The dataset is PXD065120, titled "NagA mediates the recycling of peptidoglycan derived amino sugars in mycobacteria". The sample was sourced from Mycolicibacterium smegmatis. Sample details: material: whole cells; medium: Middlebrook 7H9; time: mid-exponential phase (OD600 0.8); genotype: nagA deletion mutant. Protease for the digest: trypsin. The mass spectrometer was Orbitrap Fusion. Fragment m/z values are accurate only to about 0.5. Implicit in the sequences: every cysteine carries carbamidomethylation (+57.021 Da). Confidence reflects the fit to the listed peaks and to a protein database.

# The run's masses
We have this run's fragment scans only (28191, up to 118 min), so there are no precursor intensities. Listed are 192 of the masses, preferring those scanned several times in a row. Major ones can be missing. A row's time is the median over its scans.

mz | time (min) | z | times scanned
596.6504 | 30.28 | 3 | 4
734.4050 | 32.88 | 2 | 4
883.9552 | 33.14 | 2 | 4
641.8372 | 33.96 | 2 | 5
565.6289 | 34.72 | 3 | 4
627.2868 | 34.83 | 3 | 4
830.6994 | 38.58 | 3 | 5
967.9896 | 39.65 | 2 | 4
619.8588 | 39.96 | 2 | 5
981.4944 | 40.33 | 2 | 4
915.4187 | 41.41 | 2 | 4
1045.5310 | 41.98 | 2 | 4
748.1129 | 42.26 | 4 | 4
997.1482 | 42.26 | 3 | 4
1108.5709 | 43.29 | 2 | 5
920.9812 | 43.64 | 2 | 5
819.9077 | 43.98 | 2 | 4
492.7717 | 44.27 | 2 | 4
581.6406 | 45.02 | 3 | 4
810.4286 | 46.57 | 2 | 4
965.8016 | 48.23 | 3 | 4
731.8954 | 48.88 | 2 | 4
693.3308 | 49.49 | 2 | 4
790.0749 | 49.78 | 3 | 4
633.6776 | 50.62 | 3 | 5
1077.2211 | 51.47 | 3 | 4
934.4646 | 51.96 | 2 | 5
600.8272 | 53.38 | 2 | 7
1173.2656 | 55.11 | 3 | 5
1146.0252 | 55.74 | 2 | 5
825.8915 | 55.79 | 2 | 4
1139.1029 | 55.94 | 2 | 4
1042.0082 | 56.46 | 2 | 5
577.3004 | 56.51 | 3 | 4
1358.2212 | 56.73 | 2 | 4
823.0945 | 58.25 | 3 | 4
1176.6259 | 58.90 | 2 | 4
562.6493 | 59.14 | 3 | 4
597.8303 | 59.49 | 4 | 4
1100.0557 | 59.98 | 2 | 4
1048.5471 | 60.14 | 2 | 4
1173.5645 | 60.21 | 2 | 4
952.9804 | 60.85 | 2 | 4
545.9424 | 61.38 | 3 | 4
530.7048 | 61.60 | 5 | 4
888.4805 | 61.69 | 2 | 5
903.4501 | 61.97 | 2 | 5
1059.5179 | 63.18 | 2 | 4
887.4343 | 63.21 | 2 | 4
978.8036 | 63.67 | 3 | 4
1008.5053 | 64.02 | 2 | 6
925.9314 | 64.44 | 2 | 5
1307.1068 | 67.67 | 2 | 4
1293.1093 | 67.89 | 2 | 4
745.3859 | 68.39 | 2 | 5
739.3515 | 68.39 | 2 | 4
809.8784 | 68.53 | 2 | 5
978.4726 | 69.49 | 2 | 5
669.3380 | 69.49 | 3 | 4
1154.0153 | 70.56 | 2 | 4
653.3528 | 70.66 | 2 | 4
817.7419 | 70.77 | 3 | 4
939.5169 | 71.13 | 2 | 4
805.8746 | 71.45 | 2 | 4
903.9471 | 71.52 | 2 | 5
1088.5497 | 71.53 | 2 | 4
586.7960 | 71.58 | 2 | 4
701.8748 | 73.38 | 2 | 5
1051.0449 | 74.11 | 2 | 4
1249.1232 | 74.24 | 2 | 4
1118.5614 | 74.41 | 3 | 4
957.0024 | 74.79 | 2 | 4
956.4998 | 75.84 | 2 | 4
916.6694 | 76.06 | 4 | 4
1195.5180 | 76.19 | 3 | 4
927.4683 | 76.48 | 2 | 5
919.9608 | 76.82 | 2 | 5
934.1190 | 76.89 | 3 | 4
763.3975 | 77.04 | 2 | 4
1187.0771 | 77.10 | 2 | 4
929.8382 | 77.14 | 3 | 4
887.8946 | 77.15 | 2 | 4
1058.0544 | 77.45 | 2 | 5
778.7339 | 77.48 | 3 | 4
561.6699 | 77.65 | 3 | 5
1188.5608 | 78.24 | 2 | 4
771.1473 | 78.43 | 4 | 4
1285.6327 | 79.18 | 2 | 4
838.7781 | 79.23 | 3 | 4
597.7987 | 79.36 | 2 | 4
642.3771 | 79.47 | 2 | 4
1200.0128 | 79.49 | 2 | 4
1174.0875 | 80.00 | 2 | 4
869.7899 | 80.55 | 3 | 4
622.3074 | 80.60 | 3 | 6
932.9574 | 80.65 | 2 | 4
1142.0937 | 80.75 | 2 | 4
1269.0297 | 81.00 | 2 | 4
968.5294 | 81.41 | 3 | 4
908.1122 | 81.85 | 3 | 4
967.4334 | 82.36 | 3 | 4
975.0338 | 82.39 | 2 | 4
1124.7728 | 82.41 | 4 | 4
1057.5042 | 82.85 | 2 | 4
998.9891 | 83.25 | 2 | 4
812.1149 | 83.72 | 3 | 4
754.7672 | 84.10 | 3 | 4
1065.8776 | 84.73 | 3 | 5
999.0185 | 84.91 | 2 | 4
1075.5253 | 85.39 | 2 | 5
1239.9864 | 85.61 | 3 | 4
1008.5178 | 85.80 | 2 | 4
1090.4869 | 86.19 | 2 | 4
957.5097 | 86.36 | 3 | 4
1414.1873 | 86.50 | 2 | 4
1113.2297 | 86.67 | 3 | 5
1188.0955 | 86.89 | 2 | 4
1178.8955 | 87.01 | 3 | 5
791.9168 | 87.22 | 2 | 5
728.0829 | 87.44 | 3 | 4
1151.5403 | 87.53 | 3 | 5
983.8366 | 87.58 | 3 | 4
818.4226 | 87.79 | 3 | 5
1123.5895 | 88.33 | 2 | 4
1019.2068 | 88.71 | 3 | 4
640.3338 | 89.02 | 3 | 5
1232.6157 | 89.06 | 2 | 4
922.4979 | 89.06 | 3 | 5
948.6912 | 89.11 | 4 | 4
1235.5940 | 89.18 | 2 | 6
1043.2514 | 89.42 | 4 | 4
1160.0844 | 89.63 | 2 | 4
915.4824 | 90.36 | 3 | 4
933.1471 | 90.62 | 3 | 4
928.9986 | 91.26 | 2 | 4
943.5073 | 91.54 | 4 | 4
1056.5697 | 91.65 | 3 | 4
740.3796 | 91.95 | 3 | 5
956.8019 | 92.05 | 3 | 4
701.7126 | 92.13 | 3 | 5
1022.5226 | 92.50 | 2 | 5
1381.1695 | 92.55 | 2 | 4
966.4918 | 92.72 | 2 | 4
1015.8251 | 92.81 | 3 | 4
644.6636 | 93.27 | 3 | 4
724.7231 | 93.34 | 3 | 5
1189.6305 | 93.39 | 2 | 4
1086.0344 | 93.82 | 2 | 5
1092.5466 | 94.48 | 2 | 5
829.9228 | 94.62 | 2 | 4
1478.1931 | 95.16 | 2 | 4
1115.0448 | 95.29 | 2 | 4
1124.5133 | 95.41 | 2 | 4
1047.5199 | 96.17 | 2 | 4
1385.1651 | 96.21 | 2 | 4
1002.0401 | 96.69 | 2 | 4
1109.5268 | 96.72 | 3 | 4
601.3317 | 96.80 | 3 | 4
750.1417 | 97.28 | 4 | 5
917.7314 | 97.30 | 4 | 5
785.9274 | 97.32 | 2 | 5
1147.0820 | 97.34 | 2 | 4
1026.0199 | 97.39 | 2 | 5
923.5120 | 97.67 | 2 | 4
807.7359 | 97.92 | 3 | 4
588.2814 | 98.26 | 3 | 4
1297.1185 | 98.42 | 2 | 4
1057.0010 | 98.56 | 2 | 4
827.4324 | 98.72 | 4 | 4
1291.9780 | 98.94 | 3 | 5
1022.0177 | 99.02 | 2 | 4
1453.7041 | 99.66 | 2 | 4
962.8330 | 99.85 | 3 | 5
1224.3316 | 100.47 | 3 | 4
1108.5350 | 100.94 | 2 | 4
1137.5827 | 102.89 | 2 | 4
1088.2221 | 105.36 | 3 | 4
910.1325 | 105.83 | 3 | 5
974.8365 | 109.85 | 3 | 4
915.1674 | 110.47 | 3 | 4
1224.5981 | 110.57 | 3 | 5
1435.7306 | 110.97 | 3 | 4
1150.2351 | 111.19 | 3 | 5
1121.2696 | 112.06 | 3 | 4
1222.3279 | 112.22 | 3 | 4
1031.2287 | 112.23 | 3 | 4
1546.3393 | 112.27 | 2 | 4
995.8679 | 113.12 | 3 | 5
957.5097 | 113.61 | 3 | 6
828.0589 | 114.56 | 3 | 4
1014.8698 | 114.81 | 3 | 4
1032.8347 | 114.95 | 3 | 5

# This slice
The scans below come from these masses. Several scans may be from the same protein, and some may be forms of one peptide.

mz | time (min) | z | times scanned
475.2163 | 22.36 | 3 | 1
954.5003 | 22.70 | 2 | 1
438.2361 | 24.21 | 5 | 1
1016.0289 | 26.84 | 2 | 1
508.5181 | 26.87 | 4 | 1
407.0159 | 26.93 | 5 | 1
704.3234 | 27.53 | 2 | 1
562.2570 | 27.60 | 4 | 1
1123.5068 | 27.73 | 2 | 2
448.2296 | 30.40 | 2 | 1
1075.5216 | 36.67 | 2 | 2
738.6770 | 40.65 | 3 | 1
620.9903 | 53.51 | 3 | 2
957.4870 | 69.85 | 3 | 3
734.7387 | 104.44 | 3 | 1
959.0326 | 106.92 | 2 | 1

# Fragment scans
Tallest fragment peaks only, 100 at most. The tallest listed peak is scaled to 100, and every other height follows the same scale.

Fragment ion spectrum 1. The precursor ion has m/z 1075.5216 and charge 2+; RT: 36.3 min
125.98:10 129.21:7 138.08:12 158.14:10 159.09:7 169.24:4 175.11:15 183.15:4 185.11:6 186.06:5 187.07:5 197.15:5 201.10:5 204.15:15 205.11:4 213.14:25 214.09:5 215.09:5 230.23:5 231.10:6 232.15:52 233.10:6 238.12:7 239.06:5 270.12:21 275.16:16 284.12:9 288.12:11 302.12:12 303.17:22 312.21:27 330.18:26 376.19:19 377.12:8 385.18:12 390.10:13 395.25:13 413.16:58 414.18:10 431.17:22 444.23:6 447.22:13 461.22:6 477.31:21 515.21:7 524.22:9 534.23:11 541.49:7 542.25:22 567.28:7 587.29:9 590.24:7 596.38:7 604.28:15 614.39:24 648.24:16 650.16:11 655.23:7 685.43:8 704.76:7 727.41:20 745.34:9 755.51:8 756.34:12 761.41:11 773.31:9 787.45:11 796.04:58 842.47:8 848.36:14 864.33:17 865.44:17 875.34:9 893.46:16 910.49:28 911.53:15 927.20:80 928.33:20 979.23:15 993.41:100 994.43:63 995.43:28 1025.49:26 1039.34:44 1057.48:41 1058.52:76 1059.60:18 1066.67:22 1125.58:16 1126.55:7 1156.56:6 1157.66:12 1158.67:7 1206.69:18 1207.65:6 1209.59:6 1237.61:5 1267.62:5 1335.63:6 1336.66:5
Ions assigned: 204.15 y2 +GK | 275.16 y3 +A | 376.19 y4 +T | 477.31 y5 +T | 614.39 y6 +H | 727.41 y7 +I | 842.47 y8 +D | 1206.69 y11 +HQV | 1335.63 y12 +E | 796.04 y15 2+ +PSA | 231.10 b2 +[Acetyl]-TS | 330.18 b3 +V | 431.17 b4 +T | 1209.59 b11 | 129.21 y1-H2O | 213.14 b2-H2O | 312.21 b3-H2O | 413.16 b4-H2O | 542.25 b5-H2O | 302.12 a3 | 1066.67 prec-H2O 2+ | 414.18 b4-H2O iso1 | 1207.65 y11 iso1 | 1336.66 y12 iso1
Candidate: [Acetyl]-TSVTEPSAEHQVDIHTTAGK
Assignment confidence: 0.99

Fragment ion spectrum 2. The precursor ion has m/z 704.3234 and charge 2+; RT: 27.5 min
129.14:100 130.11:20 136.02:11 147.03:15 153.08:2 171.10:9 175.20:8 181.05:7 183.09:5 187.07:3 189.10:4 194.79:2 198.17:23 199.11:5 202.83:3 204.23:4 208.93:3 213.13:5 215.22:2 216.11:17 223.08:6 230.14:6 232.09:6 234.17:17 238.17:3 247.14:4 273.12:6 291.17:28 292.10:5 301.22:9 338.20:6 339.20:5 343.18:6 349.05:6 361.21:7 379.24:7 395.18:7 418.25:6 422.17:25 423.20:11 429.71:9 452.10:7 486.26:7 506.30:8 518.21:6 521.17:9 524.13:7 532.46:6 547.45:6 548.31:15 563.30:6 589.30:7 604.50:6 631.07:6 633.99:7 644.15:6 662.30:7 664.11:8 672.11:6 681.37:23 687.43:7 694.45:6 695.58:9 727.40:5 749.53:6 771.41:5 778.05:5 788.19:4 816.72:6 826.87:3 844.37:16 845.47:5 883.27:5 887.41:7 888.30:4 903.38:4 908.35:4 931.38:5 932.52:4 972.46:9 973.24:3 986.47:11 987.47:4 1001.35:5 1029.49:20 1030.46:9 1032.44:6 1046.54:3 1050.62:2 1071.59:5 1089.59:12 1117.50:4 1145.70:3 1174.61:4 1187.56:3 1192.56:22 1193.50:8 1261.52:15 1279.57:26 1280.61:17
Ions assigned: 147.03 y1 +K | 234.17 y2 +S | 291.17 y3 +G | 422.17 y4 +M | 521.17 y5 +V | 681.37 y6 +C | 844.37 y7 +Y | 972.46 y9 +GA | 1029.49 y10 +G | 1192.56 y11 +Y | 1279.57 y12 +S | 216.11 b2 +KS | 379.24 b3 +Y | 727.40 b7 | 887.41 b8 +C | 986.47 b9 +V | 1117.50 b10 +M | 1261.52 b12 +GS | 129.14 y1-H2O | 273.12 y3-H2O | 506.30 y10-H2O 2+ | 198.17 b2-H2O | 361.21 b3-H2O | 418.25 b4-H2O | 695.58 prec-H2O 2+ | 136.02 immonium Y | 845.47 y7 iso1 | 888.30 b8 iso1 | 987.47 b9 iso1 | 1030.46 y10 iso1 | 1193.50 y11 iso1 | 1280.61 y12 iso1
Candidate: KSYGGAYCVMGSK
Assignment confidence: 0.99

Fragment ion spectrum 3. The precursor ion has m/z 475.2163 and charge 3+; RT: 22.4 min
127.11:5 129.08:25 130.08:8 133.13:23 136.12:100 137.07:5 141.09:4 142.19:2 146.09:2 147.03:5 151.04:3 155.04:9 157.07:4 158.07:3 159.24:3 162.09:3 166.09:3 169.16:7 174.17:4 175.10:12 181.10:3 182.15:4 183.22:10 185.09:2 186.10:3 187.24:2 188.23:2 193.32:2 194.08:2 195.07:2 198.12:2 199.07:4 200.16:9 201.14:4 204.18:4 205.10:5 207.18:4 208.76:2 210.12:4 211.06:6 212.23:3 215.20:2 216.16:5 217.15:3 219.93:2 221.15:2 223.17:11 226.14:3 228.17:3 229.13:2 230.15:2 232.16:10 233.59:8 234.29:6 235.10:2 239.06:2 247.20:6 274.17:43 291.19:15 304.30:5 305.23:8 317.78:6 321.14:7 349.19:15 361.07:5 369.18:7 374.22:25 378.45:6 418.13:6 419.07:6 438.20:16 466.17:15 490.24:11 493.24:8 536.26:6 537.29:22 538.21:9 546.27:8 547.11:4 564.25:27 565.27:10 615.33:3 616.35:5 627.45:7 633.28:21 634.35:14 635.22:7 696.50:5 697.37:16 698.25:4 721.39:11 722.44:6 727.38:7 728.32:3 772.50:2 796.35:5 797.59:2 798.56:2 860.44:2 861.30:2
Compared with scan 2, this peptide measures about 15.99 Da heavier. Recurring here: scan 2's b7 and y3. Shifted by that mass: scan 2's y4 to 438.20, y5 to 537.29, y6 to 697.37, y7 to 860.44.
Ions assigned: 291.19 y3 +GSK | 438.20 y4 +M[Oxidation] | 537.29 y5 +V | 697.37 y6 +C | 349.19 y6 2+ | 860.44 y7 +Y | 466.17 y8 2+ +A | 493.24 b5 | 564.25 b6 +A | 727.38 b7 +Y | 129.08 y1-H2O | 136.12 immonium Y | 538.21 y5 iso1 | 565.27 b6 iso1 | 698.25 y6 iso1 | 728.32 b7 iso1
Candidate: KSYGGAYCVM[Oxidation]GSK
Assignment confidence: 0.99

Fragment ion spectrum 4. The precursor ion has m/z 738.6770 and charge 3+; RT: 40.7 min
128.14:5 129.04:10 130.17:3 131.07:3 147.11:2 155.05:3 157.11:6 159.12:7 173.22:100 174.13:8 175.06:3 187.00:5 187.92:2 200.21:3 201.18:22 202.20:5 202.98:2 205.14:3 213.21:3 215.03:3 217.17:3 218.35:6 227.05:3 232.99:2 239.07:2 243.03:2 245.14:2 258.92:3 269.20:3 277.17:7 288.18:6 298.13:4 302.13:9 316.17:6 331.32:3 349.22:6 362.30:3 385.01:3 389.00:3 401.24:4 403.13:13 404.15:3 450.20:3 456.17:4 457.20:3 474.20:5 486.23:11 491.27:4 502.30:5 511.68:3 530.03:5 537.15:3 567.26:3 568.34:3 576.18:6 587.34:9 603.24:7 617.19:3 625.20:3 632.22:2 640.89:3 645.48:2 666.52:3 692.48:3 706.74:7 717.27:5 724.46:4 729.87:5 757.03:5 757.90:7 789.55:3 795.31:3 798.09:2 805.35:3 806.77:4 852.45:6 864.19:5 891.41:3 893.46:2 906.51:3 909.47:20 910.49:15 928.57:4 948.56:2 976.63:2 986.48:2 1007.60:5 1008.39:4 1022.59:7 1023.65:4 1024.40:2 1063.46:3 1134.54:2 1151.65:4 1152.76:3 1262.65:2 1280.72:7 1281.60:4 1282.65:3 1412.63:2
Ions assigned: 147.11 y1 +K | 349.22 y3 +MA | 486.23 y4 +H | 587.34 y5 +T | 724.46 y6 +H | 852.45 y8 +GA | 909.47 y9 +G | 1022.59 y10 +L | 1151.65 y11 +E | 1280.72 y12 +E | 640.89 y12 2+ | 757.03 y14 2+ +TM | 928.57 y17 2+ +EDV | 1007.60 y19 2+ +TG | 201.18 b2 +TV | 302.13 b3 +T | 603.24 b6 +GED | 1063.46 b10 | 129.04 y1-H2O | 200.21 y2-H2O | 173.22 a2 | 1023.65 y10 iso1 | 1152.76 y11 iso1 | 1281.60 y12 iso1
Candidate: TVTGEDVTMEELGGAHTHMAK
Assignment confidence: 0.98

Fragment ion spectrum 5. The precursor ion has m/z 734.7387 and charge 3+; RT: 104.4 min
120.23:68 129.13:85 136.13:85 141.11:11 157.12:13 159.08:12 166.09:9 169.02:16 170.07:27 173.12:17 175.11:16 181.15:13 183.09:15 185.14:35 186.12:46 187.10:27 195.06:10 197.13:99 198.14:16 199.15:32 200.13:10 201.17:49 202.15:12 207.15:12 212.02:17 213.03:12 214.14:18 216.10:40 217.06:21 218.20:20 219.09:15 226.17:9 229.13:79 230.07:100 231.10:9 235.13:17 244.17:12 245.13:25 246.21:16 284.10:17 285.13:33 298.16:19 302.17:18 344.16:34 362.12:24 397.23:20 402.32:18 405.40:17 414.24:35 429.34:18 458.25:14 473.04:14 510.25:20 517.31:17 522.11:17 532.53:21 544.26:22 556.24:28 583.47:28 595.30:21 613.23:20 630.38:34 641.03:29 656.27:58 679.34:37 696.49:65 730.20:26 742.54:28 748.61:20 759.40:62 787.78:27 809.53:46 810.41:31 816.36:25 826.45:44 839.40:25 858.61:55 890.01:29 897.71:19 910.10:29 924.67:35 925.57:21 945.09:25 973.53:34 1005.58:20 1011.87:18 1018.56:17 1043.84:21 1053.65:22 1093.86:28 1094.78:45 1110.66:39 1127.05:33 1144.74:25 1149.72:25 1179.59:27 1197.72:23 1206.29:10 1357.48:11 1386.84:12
Ions assigned: 218.20 y2 +AK | 402.32 y4 +AL | 517.31 y5 +D | 630.38 y6 +L | 759.40 y7 +E | 858.61 y8 +V | 1005.58 y9 +F | 1149.72 y11 +GS | 583.47 b5 | 696.49 b6 +L | 809.53 b7 +L | 405.40 b7 2+ | 924.67 b8 +D | 1053.65 b9 +E | 1110.66 b10 +G | 1197.72 b11 +S | 129.13 y1-H2O | 120.23 immonium F | 810.41 b7 iso1 | 925.57 b8 iso1
Candidate: ERILALLDEGSFVELDALAK
Assignment confidence: 0.98

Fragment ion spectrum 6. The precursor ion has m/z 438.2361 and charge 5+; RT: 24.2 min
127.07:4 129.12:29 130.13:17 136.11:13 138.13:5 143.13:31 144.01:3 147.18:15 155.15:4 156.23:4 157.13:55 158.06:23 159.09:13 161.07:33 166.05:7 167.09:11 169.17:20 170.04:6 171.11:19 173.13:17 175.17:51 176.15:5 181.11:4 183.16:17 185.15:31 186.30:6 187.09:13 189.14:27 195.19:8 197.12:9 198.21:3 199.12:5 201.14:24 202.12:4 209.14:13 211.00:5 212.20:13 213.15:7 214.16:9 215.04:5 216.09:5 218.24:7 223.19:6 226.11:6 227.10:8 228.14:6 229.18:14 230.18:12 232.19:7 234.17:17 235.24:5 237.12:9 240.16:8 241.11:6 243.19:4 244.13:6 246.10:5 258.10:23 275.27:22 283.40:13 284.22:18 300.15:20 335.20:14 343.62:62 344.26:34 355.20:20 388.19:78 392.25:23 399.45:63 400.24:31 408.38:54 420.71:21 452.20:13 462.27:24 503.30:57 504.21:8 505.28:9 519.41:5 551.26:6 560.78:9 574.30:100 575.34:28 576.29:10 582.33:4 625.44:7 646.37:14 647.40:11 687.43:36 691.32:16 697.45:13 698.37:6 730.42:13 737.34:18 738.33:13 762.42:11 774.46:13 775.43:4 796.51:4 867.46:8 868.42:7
Ions assigned: 147.18 y1 +K | 218.24 y2 +A | 355.20 y3 +H | 582.33 y5 +KV | 697.45 y6 +D | 796.51 y7 +V | 258.10 b2 +RT | 730.42 b6 | 560.78 b10 2+ | 625.44 b11 2+ +E | 201.14 y2-NH3 | 240.16 b2-H2O | 687.43 b13-H2O 2+ | 129.12 a1 or y1-H2O | 867.46 y8 or b7 | 698.37 y6 iso1
Candidate: RTEETLHPVGEAAVDKVHAK
Assignment confidence: 0.99

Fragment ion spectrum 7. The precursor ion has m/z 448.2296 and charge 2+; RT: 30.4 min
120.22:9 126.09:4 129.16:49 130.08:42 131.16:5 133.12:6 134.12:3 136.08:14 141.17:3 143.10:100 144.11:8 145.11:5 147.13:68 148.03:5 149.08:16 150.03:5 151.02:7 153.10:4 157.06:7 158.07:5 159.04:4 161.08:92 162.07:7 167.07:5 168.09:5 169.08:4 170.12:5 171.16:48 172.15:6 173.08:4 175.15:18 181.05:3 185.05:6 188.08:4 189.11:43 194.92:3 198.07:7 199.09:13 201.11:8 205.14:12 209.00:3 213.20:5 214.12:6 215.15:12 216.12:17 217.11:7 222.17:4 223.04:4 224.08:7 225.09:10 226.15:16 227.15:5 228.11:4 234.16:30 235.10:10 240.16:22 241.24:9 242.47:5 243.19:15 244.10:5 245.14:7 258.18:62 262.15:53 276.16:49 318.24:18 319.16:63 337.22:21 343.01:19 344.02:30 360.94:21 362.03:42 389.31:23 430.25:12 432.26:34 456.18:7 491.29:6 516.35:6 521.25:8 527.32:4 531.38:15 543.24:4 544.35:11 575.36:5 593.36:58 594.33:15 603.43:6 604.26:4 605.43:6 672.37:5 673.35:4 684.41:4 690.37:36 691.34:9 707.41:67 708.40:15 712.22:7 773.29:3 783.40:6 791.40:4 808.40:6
Ions assigned: 147.13 y1 +K | 276.16 y2 +E | 389.31 y3 +L | 593.36 y5 +FG | 707.41 y6 +N | 808.40 y7 +T | 189.11 b2 +ST | 129.16 y1-H2O | 575.36 y5-H2O | 791.40 y7-NH3 | 171.16 b2-H2O | 432.26 b4-H2O | 161.08 a2 | 120.22 immonium F | 594.33 y5 iso1 | 708.40 y6 iso1
Candidate: STNFGLEK
Assignment confidence: 0.99

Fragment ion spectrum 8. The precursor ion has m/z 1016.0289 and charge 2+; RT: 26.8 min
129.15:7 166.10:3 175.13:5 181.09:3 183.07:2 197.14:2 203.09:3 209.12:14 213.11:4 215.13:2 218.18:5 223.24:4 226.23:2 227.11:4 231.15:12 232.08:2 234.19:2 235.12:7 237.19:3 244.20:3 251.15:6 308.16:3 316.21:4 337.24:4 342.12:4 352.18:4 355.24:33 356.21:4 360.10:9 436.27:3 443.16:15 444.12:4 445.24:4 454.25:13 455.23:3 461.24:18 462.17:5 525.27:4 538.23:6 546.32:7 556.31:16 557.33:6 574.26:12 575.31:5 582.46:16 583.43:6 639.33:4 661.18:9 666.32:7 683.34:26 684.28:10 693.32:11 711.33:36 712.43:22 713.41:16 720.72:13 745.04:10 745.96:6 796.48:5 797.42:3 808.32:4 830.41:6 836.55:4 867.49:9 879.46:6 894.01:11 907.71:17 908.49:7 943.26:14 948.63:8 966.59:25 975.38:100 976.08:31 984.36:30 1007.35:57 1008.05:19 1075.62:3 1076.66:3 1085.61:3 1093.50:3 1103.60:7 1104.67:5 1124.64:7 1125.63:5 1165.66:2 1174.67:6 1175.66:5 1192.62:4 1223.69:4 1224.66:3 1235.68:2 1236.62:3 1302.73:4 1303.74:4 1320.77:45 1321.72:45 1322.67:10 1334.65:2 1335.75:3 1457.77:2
Against scan 6, the neutral mass is about 156.10 Da lighter. The peaks in common include that scan's y2, y3, y5 and y7. Shifted by that mass: that scan's b6 to 574.26 (b5 here).
Ions assigned: 218.18 y2 +AK | 355.24 y3 +H | 454.25 y4 +V | 582.46 y5 +K | 796.48 y7 +VD | 867.49 y8 +A | 1124.64 y11 +GEA | 1223.69 y12 +V | 1320.77 y13 +P | 661.18 y13 2+ | 1457.77 y14 +H | 836.55 y16 2+ +TL | 231.15 b2 +TE | 360.10 b3 +E | 461.24 b4 +T | 574.26 b5 +L | 711.33 b6 +H | 808.32 b7 +P | 1093.50 b10 +VGE | 1235.68 b12 +AA | 1334.65 b13 +V | 943.26 b18 2+ | 129.15 y1-H2O | 337.24 y3-H2O | 436.27 y4-H2O | 1302.73 y13-H2O | 1303.74 y13-NH3 | 213.11 b2-H2O | 342.12 b3-H2O | 443.16 b4-H2O | 556.31 b5-H2O | 693.32 b6-H2O | 1075.62 b10-H2O | 203.09 a2 | 546.32 a5 | 683.34 a6 | 879.46 a8 | 1007.35 prec-H2O 2+ | 356.21 y3 iso1 | 444.12 b4-H2O iso1 | 455.23 y4 iso1 | 462.17 b4 iso1 | 575.31 b5 iso1 | 583.43 y5 iso1 | 797.42 y7 iso1 | 1125.63 y11 iso1 | 1224.66 y12 iso1 | 1321.72 y13 iso1
Candidate: TEETLHPVGEAAVDKVHAK
Assignment confidence: 0.99

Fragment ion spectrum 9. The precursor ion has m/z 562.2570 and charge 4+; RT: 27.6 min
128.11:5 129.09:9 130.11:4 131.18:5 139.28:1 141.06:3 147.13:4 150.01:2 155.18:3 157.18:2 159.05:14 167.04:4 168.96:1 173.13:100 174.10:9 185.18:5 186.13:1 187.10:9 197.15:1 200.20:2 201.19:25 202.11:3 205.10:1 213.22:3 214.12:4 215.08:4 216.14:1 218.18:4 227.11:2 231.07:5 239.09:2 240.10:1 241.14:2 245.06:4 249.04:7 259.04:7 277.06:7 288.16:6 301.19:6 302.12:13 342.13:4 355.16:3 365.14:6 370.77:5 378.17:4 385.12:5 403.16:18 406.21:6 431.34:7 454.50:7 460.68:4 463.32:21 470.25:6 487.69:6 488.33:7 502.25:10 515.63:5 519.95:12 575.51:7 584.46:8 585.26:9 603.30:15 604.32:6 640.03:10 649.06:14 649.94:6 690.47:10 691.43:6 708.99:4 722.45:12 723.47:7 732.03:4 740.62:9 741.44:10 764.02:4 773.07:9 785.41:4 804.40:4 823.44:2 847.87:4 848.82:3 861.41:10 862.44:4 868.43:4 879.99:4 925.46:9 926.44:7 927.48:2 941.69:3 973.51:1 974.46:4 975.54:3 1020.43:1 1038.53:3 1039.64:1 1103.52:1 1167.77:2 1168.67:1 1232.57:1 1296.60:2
Compared with scan 4, the neutral mass is about 31.99 Da heavier. Shared peaks include scan 4's b2 and y1. Shifted by that mass, divided by the ion's charge: scan 4's y14 2+ to 773.07.
Ions assigned: 147.13 y1 +K | 218.18 y2 +A | 365.14 y3 +M[Oxidation] | 502.25 y4 +H | 406.21 y7 2+ +AHT | 868.43 y8 +G | 925.46 y9 +G | 463.32 y9 2+ | 1038.53 y10 +L | 519.95 y10 2+ | 584.46 y11 2+ +E | 1296.60 y12 +E | 773.07 y14 2+ +TM[Oxidation] | 879.99 y16 2+ +DV | 201.19 b2 +TV | 488.33 b5 +TGE | 129.09 y1-H2O | 640.03 y12-H2O 2+ | 470.25 b5-H2O | 785.41 b8-H2O | 173.13 a2 | 585.26 b6-H2O or y5-H2O | 603.30 y5 or b6 | 649.06 y12 2+ or y18 3+ | 722.45 y13 2+ or y6-H2O | 926.44 y9 iso1 | 1039.64 y10 iso1
Candidate: TVTGEDVTM[Oxidation]EELGGAHTHM[Oxidation]AK
Assignment confidence: 0.99

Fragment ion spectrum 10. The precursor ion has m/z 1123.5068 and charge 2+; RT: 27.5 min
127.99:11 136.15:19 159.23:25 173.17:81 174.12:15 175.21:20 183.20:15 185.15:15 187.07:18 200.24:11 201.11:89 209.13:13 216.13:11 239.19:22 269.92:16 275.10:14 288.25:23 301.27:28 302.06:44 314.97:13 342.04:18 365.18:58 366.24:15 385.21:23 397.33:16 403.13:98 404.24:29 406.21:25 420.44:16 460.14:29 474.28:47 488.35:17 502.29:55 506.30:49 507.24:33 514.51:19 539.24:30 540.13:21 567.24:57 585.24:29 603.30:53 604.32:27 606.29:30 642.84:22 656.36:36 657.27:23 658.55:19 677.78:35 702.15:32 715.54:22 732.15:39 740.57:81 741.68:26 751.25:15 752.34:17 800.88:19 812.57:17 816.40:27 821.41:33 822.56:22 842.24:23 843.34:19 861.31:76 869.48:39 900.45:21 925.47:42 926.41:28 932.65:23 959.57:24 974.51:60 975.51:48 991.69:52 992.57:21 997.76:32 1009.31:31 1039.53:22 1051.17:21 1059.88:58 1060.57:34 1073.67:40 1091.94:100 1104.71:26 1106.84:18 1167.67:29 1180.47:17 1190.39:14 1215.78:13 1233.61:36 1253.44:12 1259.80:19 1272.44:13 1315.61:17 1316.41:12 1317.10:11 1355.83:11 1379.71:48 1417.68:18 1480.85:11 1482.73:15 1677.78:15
Same neutral mass as scan 9, in a different charge state and at about the same time. The peaks in common include scan 9's b2, b5, y3, y4 and y9.
Ions assigned: 365.18 y3 +M[Oxidation]AK | 502.29 y4 +H | 740.57 y6 +HT | 925.47 y9 +GGA | 1167.67 y11 +EL | 201.11 b2 +TV | 302.06 b3 +T | 488.35 b5 +GE | 200.24 y2-H2O | 183.20 b2-H2O | 585.24 b6-H2O | 1417.68 b14-H2O | 173.17 a2 | 1180.47 a11 | 603.30 y5 or b6 | 366.24 y3 iso1 | 741.68 y6 iso1 | 926.41 y9 iso1
Candidate: TVTGEDVTM[Oxidation]EELGGAHTHM[Oxidation]AK
Assignment confidence: 0.99

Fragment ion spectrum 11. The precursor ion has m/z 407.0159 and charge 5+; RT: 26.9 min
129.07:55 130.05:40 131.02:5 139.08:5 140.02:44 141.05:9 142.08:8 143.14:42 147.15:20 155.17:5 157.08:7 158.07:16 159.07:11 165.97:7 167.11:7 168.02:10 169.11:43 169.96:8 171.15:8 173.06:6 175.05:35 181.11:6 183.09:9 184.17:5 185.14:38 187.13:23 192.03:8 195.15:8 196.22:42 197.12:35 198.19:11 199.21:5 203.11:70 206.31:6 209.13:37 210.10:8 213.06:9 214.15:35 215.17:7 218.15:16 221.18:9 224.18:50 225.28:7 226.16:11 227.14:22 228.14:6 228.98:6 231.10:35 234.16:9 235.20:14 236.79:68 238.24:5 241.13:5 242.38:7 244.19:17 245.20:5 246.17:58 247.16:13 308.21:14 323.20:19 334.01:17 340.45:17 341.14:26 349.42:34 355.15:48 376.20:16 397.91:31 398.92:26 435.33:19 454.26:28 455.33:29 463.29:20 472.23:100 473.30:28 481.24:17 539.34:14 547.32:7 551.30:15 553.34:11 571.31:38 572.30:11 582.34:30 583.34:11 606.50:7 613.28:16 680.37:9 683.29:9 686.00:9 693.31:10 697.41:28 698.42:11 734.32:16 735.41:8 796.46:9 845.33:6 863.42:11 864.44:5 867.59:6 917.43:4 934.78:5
Same neutral mass as scan 8, at another charge and at about the same time. Recurring here: that scan's b2, y2, y3, y4, y5, y7 and y8.
Ions assigned: 147.15 y1 +K | 218.15 y2 +A | 355.15 y3 +H | 454.26 y4 +V | 582.34 y5 +K | 697.41 y6 +D | 349.42 y6 2+ | 796.46 y7 +V | 867.59 y8 +A | 231.10 b2 +TE | 547.32 b10 2+ | 129.07 y1-H2O | 680.37 y6-NH3 | 213.06 b2-H2O | 693.31 b6-H2O | 203.11 a2 | 583.34 y5 iso1 | 698.42 y6 iso1
Candidate: TEETLHPVGEAAVDKVHAK
Assignment confidence: 0.99

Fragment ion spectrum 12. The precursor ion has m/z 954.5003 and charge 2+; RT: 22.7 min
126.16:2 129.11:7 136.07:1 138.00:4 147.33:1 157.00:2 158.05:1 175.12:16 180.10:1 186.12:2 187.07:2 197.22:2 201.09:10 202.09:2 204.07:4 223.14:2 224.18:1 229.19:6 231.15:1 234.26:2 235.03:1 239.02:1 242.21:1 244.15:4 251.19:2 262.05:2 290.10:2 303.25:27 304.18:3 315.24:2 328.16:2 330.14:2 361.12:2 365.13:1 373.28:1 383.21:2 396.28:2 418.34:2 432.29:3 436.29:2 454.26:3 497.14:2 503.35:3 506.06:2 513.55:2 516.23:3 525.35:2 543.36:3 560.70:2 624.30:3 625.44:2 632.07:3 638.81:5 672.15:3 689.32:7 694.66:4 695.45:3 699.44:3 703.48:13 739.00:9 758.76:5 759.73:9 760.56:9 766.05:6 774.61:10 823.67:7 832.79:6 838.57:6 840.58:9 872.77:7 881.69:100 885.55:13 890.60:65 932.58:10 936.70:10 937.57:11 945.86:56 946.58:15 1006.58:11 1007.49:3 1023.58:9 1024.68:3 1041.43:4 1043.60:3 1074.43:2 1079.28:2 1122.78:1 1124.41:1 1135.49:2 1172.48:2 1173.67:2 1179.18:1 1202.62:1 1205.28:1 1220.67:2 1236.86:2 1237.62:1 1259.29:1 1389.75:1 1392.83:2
Ions assigned: 432.29 y4 | 503.35 y5 +A | 689.32 y7 +GE | 885.55 y9 +PV | 543.36 b4 | 1023.58 b8 | 703.48 b12 2+ | 774.61 b14 2+ +AA | 881.69 b16 2+ +VD | 244.15 y2-H2O | 525.35 b4-H2O | 1006.58 b8-NH3 | 739.00 b13 2+ or y14-H2O 2+ | 945.86 prec-H2O 2+ | 1007.49 b8-NH3 iso1 | 1024.68 b8 iso1
Candidate: RRTEETLHPVGEAAVDK
Assignment confidence: 0.99

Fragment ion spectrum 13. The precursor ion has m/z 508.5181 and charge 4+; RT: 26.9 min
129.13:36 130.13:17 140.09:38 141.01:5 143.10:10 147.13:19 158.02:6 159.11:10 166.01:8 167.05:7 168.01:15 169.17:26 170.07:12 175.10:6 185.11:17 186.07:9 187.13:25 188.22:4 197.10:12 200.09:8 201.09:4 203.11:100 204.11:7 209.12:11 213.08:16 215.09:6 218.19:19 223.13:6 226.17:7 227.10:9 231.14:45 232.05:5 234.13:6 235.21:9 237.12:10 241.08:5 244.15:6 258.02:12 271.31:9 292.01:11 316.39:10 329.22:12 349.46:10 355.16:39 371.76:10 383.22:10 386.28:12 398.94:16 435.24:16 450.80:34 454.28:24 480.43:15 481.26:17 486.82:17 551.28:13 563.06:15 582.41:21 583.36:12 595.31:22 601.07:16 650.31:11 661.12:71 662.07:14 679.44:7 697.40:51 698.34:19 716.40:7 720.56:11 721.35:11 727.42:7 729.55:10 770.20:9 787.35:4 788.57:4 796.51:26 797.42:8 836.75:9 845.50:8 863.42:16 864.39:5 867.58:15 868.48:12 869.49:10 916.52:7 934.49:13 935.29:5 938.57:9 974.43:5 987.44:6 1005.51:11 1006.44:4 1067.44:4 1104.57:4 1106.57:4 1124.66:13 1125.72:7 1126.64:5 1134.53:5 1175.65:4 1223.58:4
Same neutral mass as scan 8, at another charge and at about the same time. Shared peaks include scan 8's y4, y5, y7, y8, y11, y12, y13 2+ and y16 2+.
Ions assigned: 147.13 y1 +K | 218.19 y2 +A | 355.16 y3 +H | 454.28 y4 +V | 582.41 y5 +K | 697.40 y6 +D | 349.46 y6 2+ | 796.51 y7 +V | 398.94 y7 2+ | 867.58 y8 +A | 938.57 y9 +A | 1124.66 y11 +GE | 563.06 y11 2+ | 1223.58 y12 +V | 661.12 y13 2+ +P | 729.55 y14 2+ +H | 836.75 y16 2+ +TL | 231.14 b2 +TE | 129.13 y1-H2O | 200.09 y2-H2O | 679.44 y6-H2O | 213.08 b2-H2O | 716.40 b14-H2O 2+ | 203.11 a2 | 698.34 y6 iso1 | 797.42 y7 iso1 | 1125.72 y11 iso1
Candidate: TEETLHPVGEAAVDKVHAK
Assignment confidence: 0.99

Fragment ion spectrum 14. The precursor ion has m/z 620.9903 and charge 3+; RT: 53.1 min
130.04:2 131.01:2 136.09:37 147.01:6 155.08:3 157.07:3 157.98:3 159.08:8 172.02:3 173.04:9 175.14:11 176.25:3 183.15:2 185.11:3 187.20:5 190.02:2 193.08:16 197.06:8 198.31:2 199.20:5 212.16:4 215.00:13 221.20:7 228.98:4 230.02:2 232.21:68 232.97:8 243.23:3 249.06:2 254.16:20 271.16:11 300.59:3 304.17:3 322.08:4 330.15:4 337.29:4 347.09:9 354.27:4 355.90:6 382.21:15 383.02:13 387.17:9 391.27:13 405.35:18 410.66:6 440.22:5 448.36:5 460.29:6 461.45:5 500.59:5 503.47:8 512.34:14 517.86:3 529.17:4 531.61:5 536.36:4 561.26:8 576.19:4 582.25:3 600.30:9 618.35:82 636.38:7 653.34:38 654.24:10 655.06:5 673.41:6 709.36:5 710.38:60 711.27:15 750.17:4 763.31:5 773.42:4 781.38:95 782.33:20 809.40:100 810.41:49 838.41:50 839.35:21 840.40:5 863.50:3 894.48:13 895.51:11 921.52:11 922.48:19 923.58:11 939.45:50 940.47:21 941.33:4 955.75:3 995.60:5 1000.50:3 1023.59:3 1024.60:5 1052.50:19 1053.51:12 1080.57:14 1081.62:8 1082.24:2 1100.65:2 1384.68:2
Ions assigned: 175.14 y1 +R | 232.21 y2 +G | 347.09 y3 +D | 460.29 y4 +I | 561.26 y5 +T | 618.35 y6 +G | 781.38 y7 +Y | 391.27 y7 2+ | 838.41 y8 +G | 939.45 y9 +T | 1052.50 y10 +I | 271.16 b2 +NR | 653.34 b6 | 710.38 b7 +G | 809.40 b8 +V | 405.35 b8 2+ | 922.48 b9 +I | 1023.59 b10 +T | 512.34 b10 2+ | 1080.57 b11 +G | 157.07 y1-H2O | 330.15 y3-NH3 | 600.30 y6-H2O | 254.16 b2-NH3 | 636.38 b6-NH3 | 1384.68 b14-NH3 | 243.23 a2 | 136.09 immonium Y | 654.24 b6 iso1 | 711.27 b7 iso1 | 782.33 y7 iso1 | 810.41 b8 iso1 | 839.35 y8 iso1 | 923.58 b9 iso1 | 940.47 y9 iso1 | 1053.51 y10 iso1 | 1081.62 b11 iso1
Candidate: NRPLGDGVITGYGTIDGR
Assignment confidence: 0.99

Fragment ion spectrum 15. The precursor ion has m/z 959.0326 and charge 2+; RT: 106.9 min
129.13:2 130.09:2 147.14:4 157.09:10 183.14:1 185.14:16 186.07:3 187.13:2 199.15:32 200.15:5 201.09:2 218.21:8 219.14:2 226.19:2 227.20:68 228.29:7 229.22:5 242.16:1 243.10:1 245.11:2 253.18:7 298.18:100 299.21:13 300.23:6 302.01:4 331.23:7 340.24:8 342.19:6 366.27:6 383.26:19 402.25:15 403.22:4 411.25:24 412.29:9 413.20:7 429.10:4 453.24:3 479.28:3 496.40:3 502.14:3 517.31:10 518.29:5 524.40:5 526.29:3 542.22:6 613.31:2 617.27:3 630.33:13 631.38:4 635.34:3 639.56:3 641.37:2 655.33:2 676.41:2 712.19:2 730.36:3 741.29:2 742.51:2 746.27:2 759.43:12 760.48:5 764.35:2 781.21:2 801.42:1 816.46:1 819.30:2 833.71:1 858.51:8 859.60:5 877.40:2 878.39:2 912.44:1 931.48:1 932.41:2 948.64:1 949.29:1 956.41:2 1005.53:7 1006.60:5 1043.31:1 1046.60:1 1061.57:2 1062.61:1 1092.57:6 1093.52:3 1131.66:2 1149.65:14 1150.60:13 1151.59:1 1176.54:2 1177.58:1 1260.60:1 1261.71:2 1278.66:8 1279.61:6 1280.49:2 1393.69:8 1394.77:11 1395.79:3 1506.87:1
Relative to scan 5, this peptide measures about 285.14 Da lighter. The peaks in common include that scan's y2, y4, y5, y6, y7, y8, y9 and y11. Shifted by that mass: that scan's b5 to 298.18 (b3 here), b6 to 411.25 (b4 here), b7 to 524.40 (b5 here).
Ions assigned: 147.14 y1 +K | 218.21 y2 +A | 331.23 y3 +L | 402.25 y4 +A | 517.31 y5 +D | 630.33 y6 +L | 759.43 y7 +E | 858.51 y8 +V | 1005.53 y9 +F | 1092.57 y10 +S | 1149.65 y11 +G | 1278.66 y12 +E | 1393.69 y13 +D | 227.20 b2 +IL | 298.18 b3 +A | 411.25 b4 +L | 524.40 b5 +L | 613.31 y6-NH3 | 199.15 a2 | 383.26 a4 | 496.40 a5 | 403.22 y4 iso1 | 412.29 b4 iso1 | 631.38 y6 iso1 | 760.48 y7 iso1 | 859.60 y8 iso1 | 1006.60 y9 iso1 | 1093.52 y10 iso1 | 1150.60 y11 iso1 | 1279.61 y12 iso1
Candidate: ILALLDEGSFVELDALAK
Assignment confidence: 0.99

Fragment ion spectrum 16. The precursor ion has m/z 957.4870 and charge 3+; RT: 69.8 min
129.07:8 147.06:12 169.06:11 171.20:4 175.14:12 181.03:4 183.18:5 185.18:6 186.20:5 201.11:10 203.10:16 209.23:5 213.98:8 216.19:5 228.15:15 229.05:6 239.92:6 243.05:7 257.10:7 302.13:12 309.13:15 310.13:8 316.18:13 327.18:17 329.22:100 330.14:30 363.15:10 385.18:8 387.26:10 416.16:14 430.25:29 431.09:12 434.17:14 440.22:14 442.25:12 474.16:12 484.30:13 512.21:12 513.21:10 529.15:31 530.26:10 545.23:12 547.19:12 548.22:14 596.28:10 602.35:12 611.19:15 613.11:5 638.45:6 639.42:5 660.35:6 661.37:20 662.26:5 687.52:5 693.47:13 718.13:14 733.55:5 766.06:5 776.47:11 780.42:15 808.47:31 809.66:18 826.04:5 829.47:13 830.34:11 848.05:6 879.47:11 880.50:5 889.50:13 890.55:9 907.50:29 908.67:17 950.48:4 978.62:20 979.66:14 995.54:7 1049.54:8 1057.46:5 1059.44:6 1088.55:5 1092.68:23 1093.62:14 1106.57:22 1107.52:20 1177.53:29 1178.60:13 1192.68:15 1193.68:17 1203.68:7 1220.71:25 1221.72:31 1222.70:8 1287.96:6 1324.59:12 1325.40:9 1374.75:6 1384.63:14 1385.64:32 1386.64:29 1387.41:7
Ions assigned: 147.06 y1 +K | 363.15 y3 +SE | 434.17 y4 +A | 548.22 y5 +N | 661.37 y6 +I | 776.47 y7 +D | 889.50 y8 +L | 1049.54 y9 +C | 1106.57 y10 +G | 1177.53 y11 +A | 1324.59 y12 +F | 826.04 y15 2+ +PTQ | 442.25 b4 | 638.45 b6 +PV | 808.47 b8 +GI | 907.50 b9 +V | 978.62 b10 +A | 1092.68 b11 +N | 1220.71 b12 +Q | 1203.68 b12-NH3 | 201.11 a2 | 1192.68 a12 | 662.26 y6 iso1 | 809.66 b8 iso1 | 908.67 b9 iso1 | 979.66 b10 iso1 | 1093.62 b11 iso1 | 1178.60 y11 iso1 | 1325.40 y12 iso1
Candidate: VEGRPVGIVANQPTQFAGCLDINASEK
Assignment confidence: 0.99

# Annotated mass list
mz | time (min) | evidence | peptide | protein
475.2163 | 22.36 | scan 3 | KSYGGAYCVM[Oxidation]GSK | Propionyl-CoA carboxylase beta chain (A0QTE7)
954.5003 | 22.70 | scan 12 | RRTEETLHPVGEAAVDK | Propionyl-CoA carboxylase beta chain (A0QTE7)
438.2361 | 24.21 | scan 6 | RTEETLHPVGEAAVDKVHAK | Propionyl-CoA carboxylase beta chain (A0QTE7)
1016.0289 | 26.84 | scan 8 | TEETLHPVGEAAVDKVHAK | Propionyl-CoA carboxylase beta chain (A0QTE7)
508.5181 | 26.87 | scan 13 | TEETLHPVGEAAVDKVHAK | Propionyl-CoA carboxylase beta chain (A0QTE7)
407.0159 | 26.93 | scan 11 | TEETLHPVGEAAVDKVHAK | Propionyl-CoA carboxylase beta chain (A0QTE7)
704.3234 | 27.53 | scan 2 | KSYGGAYCVMGSK | Propionyl-CoA carboxylase beta chain (A0QTE7)
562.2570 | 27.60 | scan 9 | TVTGEDVTM[Oxidation]EELGGAHTHM[Oxidation]AK | Propionyl-CoA carboxylase beta chain (A0QTE7)
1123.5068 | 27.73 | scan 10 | TVTGEDVTM[Oxidation]EELGGAHTHM[Oxidation]AK | Propionyl-CoA carboxylase beta chain (A0QTE7)
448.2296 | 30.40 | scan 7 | STNFGLEK | Propionyl-CoA carboxylase beta chain (A0QTE7)
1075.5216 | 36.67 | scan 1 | [Acetyl]-TSVTEPSAEHQVDIHTTAGK | Propionyl-CoA carboxylase beta chain (A0QTE7)
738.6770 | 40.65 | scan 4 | TVTGEDVTMEELGGAHTHMAK | Propionyl-CoA carboxylase beta chain (A0QTE7)
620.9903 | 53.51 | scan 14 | NRPLGDGVITGYGTIDGR | Propionyl-CoA carboxylase beta chain (A0QTE7)
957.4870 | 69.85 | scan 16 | VEGRPVGIVANQPTQFAGCLDINASEK | Propionyl-CoA carboxylase beta chain (A0QTE7)
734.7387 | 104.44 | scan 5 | ERILALLDEGSFVELDALAK | Propionyl-CoA carboxylase beta chain (A0QTE7)
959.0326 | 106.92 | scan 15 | ILALLDEGSFVELDALAK | Propionyl-CoA carboxylase beta chain (A0QTE7)

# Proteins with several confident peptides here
- Scans 1, 2, 3, 4, 5, 6, 7, 8, 9, 10, 11, 12, 13, 14, 15 and 16: 11 peptides of Propionyl-CoA carboxylase beta chain (MSMEG_1813, A0QTE7). These scans cover residues 2-21, 27-47, 54-73, 76-101, 217-237, 338-364 and 424-436 of its 542 residues.